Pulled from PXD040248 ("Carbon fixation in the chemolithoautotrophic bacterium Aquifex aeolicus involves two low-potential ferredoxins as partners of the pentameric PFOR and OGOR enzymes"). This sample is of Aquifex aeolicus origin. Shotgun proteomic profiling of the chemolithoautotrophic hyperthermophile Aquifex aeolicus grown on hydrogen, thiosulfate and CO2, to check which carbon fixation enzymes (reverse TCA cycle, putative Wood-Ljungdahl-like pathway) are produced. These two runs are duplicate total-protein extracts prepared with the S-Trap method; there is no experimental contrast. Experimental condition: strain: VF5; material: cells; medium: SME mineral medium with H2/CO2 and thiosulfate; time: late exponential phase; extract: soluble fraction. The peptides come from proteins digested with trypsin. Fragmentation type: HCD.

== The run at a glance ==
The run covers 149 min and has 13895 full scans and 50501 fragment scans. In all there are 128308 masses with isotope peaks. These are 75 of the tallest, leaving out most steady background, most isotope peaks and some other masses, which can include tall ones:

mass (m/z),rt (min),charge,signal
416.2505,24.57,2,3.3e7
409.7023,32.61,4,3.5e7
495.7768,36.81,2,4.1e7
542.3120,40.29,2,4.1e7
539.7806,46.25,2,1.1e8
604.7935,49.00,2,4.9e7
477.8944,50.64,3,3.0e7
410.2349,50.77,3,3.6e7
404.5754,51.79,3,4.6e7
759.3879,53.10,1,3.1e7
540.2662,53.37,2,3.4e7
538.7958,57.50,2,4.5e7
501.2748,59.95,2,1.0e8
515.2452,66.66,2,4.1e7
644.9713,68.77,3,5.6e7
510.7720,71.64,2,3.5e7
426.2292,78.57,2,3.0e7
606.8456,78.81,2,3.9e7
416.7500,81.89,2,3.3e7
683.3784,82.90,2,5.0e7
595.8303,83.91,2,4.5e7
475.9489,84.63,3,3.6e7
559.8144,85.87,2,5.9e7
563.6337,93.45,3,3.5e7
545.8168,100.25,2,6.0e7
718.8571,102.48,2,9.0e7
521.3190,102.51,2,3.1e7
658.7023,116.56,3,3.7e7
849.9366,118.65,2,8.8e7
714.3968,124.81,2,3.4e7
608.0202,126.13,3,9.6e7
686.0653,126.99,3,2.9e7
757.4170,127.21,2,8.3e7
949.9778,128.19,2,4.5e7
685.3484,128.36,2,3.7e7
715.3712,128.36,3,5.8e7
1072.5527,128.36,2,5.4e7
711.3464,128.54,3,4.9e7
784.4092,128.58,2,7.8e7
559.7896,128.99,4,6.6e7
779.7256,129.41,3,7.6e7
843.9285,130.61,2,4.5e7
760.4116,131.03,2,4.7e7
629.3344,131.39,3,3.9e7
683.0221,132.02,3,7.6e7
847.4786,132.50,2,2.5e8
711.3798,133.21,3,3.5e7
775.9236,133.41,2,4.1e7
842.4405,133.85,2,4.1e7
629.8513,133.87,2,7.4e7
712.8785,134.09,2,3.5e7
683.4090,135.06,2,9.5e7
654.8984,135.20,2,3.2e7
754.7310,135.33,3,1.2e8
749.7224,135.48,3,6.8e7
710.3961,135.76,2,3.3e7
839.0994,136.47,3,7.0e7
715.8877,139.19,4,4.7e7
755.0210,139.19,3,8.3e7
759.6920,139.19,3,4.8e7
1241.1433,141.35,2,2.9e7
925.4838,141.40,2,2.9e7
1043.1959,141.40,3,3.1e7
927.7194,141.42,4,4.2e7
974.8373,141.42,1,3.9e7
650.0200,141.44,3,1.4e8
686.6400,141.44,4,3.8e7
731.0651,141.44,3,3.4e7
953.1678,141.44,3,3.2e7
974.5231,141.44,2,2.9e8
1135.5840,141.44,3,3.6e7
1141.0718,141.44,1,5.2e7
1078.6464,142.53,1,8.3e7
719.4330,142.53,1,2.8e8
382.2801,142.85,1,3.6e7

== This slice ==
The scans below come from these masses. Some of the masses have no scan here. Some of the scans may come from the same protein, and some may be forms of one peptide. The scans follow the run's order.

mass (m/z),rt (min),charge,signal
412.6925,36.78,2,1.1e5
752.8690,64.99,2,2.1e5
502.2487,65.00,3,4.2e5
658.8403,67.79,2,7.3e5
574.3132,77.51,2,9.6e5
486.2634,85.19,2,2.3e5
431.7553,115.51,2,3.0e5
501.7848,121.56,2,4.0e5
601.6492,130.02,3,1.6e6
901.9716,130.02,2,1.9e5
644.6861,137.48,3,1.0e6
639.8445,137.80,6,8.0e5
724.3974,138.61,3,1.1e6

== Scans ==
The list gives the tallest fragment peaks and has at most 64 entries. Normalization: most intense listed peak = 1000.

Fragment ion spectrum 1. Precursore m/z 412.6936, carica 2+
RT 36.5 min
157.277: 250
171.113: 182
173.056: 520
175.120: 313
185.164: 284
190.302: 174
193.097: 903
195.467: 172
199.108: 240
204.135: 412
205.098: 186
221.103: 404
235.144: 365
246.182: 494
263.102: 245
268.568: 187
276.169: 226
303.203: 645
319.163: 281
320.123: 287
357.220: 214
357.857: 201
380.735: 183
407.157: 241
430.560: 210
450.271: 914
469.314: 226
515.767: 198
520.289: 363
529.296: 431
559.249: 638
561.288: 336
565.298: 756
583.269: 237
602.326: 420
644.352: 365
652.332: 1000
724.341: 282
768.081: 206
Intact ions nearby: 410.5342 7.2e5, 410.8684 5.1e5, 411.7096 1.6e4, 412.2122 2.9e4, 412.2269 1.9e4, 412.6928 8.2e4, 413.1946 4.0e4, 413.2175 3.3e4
Proposed peptide: DGSDFGVK
Conf.: very high
Protein: Mannose-1-phosphate guanyltransferase (mpg, O66933)
Assignments:
b2	173.06
y2	246.18
y3	303.20
int DFG	320.12
int GSDF	407.16
y4	450.27
y5	565.30
y6	652.33

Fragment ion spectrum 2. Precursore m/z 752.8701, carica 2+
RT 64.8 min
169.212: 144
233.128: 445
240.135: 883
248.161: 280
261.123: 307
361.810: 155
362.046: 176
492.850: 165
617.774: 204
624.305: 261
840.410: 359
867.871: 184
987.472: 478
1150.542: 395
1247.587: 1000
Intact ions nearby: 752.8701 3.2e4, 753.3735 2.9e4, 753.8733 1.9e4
Proposed peptide: EKPYFSENYVTK
Conf.: high
Protein: Mannose-1-phosphate guanyltransferase (mpg, O66933)
Assignments:
int PY-CO	233.13
b2-H2O	240.14
y2	248.16
int PY	261.12
y10^2	624.31
y7	840.41
y8	987.47
y9	1150.54
y10	1247.59

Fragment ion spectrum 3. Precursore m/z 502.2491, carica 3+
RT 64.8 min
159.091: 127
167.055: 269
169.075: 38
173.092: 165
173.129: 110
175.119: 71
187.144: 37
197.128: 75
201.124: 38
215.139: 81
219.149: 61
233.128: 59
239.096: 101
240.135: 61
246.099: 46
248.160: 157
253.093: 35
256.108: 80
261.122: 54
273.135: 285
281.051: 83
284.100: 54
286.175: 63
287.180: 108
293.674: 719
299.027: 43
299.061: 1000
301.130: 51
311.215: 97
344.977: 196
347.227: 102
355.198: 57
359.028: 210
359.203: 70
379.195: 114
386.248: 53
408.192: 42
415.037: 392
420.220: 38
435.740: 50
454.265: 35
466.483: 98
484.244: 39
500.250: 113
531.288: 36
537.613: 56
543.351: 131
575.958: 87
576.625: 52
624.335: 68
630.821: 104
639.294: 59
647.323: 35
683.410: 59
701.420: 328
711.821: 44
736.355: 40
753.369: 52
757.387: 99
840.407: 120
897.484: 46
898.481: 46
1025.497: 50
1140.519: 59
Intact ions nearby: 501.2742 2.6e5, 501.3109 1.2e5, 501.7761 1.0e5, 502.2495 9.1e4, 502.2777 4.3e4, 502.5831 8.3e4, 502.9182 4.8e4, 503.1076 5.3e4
Proposed peptide: EKPYFSENYVTK
Conf.: high
Protein: Mannose-1-phosphate guanyltransferase (mpg, O66933)
Assignments:
b2-H2O	240.14
y2	248.16
y3	347.23
b3	355.20
b4-H2O	500.25
y5	624.34
b5-H2O	647.32
y6-NH3	736.36
y6	753.37
y7	840.41

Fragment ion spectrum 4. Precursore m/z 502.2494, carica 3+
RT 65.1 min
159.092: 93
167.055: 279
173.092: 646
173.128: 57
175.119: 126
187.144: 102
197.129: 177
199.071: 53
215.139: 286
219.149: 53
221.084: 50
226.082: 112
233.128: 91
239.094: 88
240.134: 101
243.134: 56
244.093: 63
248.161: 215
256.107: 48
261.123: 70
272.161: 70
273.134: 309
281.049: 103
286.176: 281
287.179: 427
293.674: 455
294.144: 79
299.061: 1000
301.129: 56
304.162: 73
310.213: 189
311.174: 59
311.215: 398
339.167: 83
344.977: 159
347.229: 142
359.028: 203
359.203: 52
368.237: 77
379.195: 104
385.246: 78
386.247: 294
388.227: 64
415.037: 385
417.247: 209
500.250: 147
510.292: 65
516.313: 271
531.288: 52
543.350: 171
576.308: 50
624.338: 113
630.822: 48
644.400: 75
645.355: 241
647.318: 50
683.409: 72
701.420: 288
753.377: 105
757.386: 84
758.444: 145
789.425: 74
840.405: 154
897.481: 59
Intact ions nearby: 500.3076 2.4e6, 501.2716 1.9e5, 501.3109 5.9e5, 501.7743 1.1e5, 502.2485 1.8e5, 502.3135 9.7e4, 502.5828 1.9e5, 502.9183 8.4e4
Same precursor as scan 3 and at about the same time. Shared peaks include that scan's y2, y3, y5, y6 and y7.
Proposed peptide: EKPYFSENYVTK
Conf.: high
Protein: Mannose-1-phosphate guanyltransferase (mpg, O66933)
Assignments:
b2-H2O	240.13
y2	248.16
y3	347.23
b4-H2O	500.25
y4	510.29
y5	624.34
b5-H2O	647.32
y6	753.38
y7	840.41

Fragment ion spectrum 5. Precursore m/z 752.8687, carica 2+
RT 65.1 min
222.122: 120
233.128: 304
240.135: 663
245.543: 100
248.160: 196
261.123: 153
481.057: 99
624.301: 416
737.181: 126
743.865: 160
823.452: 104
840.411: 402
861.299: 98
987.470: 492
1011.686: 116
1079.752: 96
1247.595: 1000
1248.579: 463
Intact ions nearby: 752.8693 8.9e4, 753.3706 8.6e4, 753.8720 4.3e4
Same precursor as scan 2 and at about the same time. The peaks in common include that scan's y2, y7, y8, y10 and y10^2.
Proposed peptide: EKPYFSENYVTK
Conf.: high
Protein: Mannose-1-phosphate guanyltransferase (mpg, O66933)
Assignments:
int PY-CO	233.13
b2-H2O	240.14
y2	248.16
int PY	261.12
y10^2	624.30
precursor-H2O^2	743.87
y7	840.41
y8	987.47
y10	1247.60

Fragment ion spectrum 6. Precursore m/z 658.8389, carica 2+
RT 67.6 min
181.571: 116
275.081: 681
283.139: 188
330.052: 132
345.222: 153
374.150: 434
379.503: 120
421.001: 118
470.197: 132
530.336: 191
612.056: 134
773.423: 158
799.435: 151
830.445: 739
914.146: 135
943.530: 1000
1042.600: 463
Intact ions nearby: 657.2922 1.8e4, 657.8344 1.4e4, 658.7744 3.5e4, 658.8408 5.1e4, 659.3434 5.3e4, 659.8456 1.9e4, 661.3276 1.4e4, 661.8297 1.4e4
Proposed peptide: NC[Carbamidomethyl]VIGNNTVIGR
Conf.: high
Protein: Mannose-1-phosphate guanyltransferase (mpg, O66933)
Assignments:
b2	275.08
y3	345.22
b3	374.15
y7	773.42
y8	830.45
y9	943.53
y10	1042.60

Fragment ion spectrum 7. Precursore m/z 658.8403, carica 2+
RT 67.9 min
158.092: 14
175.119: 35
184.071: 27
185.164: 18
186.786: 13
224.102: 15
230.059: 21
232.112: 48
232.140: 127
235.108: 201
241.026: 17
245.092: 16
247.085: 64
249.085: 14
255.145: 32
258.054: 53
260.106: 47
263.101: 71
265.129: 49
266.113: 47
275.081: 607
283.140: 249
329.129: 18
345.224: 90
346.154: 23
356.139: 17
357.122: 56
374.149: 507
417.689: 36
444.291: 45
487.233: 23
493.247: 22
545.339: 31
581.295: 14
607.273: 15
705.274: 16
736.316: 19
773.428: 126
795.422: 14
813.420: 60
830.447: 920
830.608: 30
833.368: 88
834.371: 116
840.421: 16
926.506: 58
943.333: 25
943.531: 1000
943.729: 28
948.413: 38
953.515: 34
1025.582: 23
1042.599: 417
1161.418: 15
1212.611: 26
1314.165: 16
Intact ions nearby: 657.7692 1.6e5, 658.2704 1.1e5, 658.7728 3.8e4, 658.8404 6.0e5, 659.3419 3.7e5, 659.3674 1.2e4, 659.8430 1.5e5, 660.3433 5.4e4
The same precursor as scan 6 and at about the same time. Shared peaks include that scan's b2, b3, y3, y7, y8, y9 and y10.
Proposed peptide: NC[Carbamidomethyl]VIGNNTVIGR
Conf.: very high
Protein: Mannose-1-phosphate guanyltransferase (mpg, O66933)
Assignments:
y1-NH3	158.09
y1	175.12
int C[Carbamidomethyl]V-CO	232.11
y2	232.14
a2	247.09
b2-NH3	258.05
int C[Carbamidomethyl]V	260.11
b2	275.08
y3	345.22
a3	346.15
b3-H2O	356.14
b3-NH3	357.12
b3	374.15
y4	444.29
b4	487.23
y5	545.34
y7	773.43
y8-NH3	813.42
y8	830.45
y9-NH3	926.51
y9	943.53
y10-NH3	1025.58
y10	1042.60

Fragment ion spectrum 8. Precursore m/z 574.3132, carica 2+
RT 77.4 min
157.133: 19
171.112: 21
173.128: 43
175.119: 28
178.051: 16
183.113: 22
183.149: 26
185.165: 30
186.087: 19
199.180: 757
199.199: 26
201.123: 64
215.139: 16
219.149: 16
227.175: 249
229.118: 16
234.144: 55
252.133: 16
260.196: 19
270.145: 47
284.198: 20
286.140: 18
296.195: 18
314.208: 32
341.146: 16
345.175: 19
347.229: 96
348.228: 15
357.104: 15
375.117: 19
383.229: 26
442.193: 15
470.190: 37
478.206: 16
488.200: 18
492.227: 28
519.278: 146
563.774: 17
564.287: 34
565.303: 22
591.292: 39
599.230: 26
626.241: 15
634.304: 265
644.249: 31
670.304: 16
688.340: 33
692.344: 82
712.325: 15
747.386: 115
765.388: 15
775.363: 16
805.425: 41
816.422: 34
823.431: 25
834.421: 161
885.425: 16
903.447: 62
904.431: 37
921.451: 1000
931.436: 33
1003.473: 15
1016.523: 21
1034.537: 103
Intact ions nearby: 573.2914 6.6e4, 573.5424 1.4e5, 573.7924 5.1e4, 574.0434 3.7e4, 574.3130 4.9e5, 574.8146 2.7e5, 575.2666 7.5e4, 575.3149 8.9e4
Proposed peptide: LLSSIDGDSIK
Conf.: very high
Protein: Mannose-1-phosphate guanyltransferase (mpg, O66933)
Assignments:
int LS-CO	173.13
int LS-H2O	183.11
a2	199.18
int LS	201.12
b2	227.18
int ID	229.12
y2	260.20
int IDG	286.14
b3-H2O	296.20
b3	314.21
y3	347.23
int DGDS	375.12
b4-H2O	383.23
y5	519.28
precursor-H2O^2	565.30
y6	634.30
y7	747.39
y8	834.42
y9-H2O	903.45
y9-NH3	904.43
y9	921.45
y10-H2O	1016.52
y10	1034.54

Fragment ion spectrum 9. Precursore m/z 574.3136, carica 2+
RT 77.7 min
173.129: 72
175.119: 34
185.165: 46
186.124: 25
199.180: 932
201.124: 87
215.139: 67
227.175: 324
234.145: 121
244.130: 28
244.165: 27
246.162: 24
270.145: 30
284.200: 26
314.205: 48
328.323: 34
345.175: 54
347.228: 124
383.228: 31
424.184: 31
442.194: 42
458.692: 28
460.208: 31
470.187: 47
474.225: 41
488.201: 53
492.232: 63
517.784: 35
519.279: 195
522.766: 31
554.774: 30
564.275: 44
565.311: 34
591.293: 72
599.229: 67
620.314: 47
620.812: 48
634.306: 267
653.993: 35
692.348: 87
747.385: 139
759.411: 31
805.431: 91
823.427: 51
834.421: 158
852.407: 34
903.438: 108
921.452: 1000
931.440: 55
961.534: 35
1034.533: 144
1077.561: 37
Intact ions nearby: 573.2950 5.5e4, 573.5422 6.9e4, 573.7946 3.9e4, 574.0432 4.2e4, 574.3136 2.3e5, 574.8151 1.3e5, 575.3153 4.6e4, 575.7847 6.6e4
Same precursor as scan 8 and at about the same time. Shared peaks include scan 8's b3, y3, y5, y6, y7, y8, y9 and y10.
Proposed peptide: LLSSIDGDSIK
Conf.: very high
Protein: Mannose-1-phosphate guanyltransferase (mpg, O66933)
Assignments:
int LS-CO	173.13
a2	199.18
int LS	201.12
b2	227.18
b3	314.21
y3	347.23
b4-H2O	383.23
y5	519.28
precursor-H2O^2	565.31
y6	634.31
y7	747.39
y8	834.42
y9-H2O	903.44
y9	921.45
y10	1034.53

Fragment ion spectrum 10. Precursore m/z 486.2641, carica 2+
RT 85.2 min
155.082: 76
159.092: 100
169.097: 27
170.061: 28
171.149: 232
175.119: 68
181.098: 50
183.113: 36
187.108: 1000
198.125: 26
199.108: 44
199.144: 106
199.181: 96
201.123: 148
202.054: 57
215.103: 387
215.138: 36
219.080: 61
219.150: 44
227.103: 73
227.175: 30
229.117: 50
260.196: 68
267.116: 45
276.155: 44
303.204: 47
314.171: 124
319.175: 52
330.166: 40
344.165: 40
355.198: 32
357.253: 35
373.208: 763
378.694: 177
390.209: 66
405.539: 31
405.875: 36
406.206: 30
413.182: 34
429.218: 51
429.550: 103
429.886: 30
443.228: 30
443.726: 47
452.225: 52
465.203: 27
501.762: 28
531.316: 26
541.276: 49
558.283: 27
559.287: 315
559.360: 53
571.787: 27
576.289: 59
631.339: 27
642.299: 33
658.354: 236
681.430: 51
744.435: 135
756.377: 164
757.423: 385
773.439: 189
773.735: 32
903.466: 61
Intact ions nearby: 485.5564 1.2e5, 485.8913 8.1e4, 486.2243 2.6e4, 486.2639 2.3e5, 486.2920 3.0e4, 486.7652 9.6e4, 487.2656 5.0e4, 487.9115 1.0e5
Proposed peptide: DVVVWPEK
Conf.: very high
Protein: Mannose-1-phosphate guanyltransferase (mpg, O66933)
Assignments:
immonium W	159.09
int VV-CO	171.15
a2	187.11
int PE-CO	199.11
int VV	199.14
b2	215.10
int PE	227.10
y2	276.16
b3	314.17
y3-H2O	355.20
y3	373.21
int WPE	413.18
y4-H2O	541.28
y4	559.29
y5	658.35
y6	757.42

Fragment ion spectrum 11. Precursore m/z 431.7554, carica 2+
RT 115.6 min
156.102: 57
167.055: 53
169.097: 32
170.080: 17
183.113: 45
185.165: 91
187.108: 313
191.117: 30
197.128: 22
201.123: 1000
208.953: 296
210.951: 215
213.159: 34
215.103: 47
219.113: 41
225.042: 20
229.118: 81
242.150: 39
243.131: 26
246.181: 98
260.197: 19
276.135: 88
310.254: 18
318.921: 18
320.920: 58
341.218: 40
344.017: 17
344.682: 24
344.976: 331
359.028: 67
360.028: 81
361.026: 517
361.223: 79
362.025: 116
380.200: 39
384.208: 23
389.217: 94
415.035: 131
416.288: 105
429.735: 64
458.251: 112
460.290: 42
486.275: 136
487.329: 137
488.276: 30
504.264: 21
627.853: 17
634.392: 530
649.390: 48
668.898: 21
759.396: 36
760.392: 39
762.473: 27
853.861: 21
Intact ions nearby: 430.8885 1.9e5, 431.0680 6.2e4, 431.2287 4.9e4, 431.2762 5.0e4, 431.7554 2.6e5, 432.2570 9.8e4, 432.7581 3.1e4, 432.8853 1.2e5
Proposed peptide: DIFAGLVK
Conf.: high
Protein: Mannose-1-phosphate guanyltransferase (mpg, O66933)
Assignments:
a2	201.12
b2	229.12
int AGL	242.15
y2	246.18
int FAG	276.14
int AGLV	341.22
int IFAG	389.22
y4	416.29
y5	487.33
y6	634.39

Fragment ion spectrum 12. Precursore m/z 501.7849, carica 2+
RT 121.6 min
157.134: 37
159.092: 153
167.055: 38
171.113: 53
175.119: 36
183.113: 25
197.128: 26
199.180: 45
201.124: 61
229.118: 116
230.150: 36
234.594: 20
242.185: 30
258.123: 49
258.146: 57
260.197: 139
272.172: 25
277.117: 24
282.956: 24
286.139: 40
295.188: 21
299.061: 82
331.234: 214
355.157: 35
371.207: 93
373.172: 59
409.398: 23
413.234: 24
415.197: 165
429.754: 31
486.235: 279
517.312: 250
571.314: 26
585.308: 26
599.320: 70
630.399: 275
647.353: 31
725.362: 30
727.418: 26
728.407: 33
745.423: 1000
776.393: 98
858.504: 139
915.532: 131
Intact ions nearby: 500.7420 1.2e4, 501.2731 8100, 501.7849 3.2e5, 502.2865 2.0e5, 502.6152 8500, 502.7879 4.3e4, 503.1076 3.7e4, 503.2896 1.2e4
Proposed peptide: SGIDLWALK
Conf.: very high
Protein: Mannose-1-phosphate guanyltransferase (mpg, O66933)
Assignments:
immonium W	159.09
int GI	171.11
int ID-CO	201.12
int ID	229.12
a3	230.15
y2-H2O	242.19
int WA	258.12
b3	258.15
y2	260.20
int GID	286.14
y3	331.23
b4-H2O	355.16
int LWA	371.21
b4	373.17
int DLW	415.20
y7^2	429.75
int DLWA	486.24
y4	517.31
y5	630.40
b7-H2O	725.36
y6-H2O	727.42
y6-NH3	728.41
y6	745.42
y7	858.50
y8	915.53

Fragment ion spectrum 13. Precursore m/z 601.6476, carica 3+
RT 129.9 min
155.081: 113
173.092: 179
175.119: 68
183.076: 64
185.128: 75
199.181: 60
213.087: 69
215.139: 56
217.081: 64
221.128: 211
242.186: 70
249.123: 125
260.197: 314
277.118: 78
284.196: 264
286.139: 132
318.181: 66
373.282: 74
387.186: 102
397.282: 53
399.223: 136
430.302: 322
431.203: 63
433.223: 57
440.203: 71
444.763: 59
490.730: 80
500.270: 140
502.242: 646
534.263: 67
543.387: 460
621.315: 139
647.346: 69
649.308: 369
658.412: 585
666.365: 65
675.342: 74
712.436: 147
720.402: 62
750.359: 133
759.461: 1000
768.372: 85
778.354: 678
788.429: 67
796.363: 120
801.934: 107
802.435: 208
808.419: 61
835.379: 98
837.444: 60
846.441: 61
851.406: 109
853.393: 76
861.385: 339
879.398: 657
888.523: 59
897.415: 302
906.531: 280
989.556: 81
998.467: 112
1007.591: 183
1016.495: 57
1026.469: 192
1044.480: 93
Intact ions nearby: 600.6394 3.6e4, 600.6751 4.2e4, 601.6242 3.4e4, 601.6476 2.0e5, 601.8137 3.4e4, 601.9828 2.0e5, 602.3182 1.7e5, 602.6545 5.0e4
Proposed peptide: EAYRFETFTDLGLIK
Conf.: very high
Protein: Mannose-1-phosphate guanyltransferase (mpg, O66933)
Assignments:
a2	173.09
b2-H2O	183.08
int TD	217.08
int TF-CO	221.13
y2-H2O	242.19
int TF	249.12
y2	260.20
int FE	277.12
int LGL	284.20
int DLG	286.14
y3	373.28
int TDLG	387.19
int LGLI	397.28
int DLGL	399.22
y4	430.30
int RFE	433.22
b7-H2O^2	440.20
y8-H2O^2	444.76
b4-H2O	502.24
y5	543.39
b5-H2O	649.31
y6	658.41
y12^2	720.40
y7	759.46
a6	768.37
b6-H2O	778.35
b6	796.36
y13^2	801.93
y14^2	837.44
b7-H2O	879.40
y8-H2O	888.52
b7	897.42
y8	906.53
y9-H2O	989.56
y9	1007.59
b8-H2O	1026.47
b8	1044.48

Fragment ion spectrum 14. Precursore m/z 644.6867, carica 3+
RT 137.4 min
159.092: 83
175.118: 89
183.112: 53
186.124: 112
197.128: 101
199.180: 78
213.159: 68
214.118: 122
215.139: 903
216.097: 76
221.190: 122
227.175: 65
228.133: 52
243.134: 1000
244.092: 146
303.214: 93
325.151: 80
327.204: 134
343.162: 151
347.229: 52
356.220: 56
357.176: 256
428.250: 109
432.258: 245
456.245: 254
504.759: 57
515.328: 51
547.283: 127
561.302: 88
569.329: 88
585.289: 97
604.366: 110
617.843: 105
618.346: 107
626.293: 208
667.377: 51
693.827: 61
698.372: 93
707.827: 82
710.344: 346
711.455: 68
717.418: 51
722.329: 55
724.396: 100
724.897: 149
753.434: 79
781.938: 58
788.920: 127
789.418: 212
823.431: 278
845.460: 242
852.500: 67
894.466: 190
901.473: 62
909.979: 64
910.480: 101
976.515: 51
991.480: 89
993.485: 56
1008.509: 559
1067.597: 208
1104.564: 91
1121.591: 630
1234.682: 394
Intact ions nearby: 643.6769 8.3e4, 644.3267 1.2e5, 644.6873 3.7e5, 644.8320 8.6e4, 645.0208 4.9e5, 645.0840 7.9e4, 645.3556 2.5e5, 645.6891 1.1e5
Proposed peptide: LEIENVILNALYDERK
Conf.: very high
Protein: Mannose-1-phosphate guanyltransferase (mpg, O66933)
Assignments:
int NV-CO	186.12
int IL-CO	199.18
int VI	213.16
int NV	214.12
a2	215.14
int EN-CO	216.10
int IL	227.18
int LN	228.13
b2	243.13
int EN	244.09
y2	303.21
int ENV-H2O	325.15
int NVI	327.20
int ENV	343.16
b3	356.22
int IEN	357.18
y3	432.26
int IENV	456.25
y8^2	504.76
y4	547.28
y9^2	561.30
y10^2	617.84
y10^2 M+1	618.35
y11^2	667.38
b6	698.37
y5	710.34
y12^2	724.40
y12^2 M+1	724.90
y13^2	788.92
y13^2 M+1	789.42
y6	823.43
y14^2	845.46
y7	894.47
y15-NH3^2	901.47
y15^2	909.98
y15^2 M+1	910.48
y8-NH3	991.48
y8	1008.51
y9-NH3	1104.56
y9	1121.59
y10	1234.68

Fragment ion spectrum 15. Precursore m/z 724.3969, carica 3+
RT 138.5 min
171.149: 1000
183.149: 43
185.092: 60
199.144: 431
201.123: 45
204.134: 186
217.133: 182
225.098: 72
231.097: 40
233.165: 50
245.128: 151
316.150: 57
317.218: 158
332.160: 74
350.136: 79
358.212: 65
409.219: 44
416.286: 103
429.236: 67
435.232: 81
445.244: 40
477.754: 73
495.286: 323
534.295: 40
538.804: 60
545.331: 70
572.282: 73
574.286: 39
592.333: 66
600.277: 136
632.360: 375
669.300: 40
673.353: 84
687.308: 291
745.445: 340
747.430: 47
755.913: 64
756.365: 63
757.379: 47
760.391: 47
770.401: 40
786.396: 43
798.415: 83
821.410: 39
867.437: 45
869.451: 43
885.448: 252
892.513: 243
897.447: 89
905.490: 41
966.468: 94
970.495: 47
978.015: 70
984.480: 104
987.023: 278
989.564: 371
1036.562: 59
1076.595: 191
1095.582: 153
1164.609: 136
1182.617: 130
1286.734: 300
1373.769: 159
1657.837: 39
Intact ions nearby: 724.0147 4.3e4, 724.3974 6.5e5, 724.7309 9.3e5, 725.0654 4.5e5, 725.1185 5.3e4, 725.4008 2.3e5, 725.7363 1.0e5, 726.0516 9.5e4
Proposed peptide: VVYDALHSPISPFISEVLGK
Conf.: very high
Protein: Mannose-1-phosphate guanyltransferase (mpg, O66933)
Assignments:
a2	171.15
int SP	185.09
b2	199.14
int IS	201.12
y2	204.13
int PF-CO	217.13
int HS	225.10
int PF	245.13
int SEV	316.15
y3	317.22
int SPF	332.16
int YDA	350.14
int PFI	358.21
int ALHS	409.22
y4	416.29
int ISEV	429.24
int LHSP	435.23
int ISPF	445.24
y9^2	495.29
y10^2	538.80
y5	545.33
int PFISE	574.29
y6	632.36
int PFISEV	673.35
y7	745.45
y14^2	755.91
b7	798.42
b8-H2O	867.44
b16-H2O^2	869.45
b8	885.45
y8	892.51
y17^2	905.49
y18-H2O^2	978.02
y18^2	987.02
y9	989.56
y19^2	1036.56
y10	1076.60
b10	1095.58
b11-H2O	1164.61
b11	1182.62
y12	1286.73
y13	1373.77

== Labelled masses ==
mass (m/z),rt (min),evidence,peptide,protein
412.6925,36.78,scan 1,DGSDFGVK,mpg
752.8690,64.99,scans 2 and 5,EKPYFSENYVTK,mpg
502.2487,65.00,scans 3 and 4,EKPYFSENYVTK,mpg
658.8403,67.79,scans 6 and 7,NC[Carbamidomethyl]VIGNNTVIGR,mpg
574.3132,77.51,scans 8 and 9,LLSSIDGDSIK,mpg
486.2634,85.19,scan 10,DVVVWPEK,mpg
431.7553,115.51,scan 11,DIFAGLVK,mpg
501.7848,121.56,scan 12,SGIDLWALK,mpg
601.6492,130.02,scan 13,EAYRFETFTDLGLIK,mpg
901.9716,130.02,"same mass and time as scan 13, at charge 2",EAYRFETFTDLGLIK,mpg
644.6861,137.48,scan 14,LEIENVILNALYDERK,mpg
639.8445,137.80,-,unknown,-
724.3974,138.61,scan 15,VVYDALHSPISPFISEVLGK,mpg

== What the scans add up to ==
- Scans 1, 2, 3, 4, 5, 6, 7, 8, 9, 10, 11, 12, 13, 14 and 15: 10 peptides of Mannose-1-phosphate guanyltransferase (mpg, O66933). These scans cover residues 66-73, 202-210, 230-237, 286-297, 356-363, 513-550 and 556-591 of its 831 residues.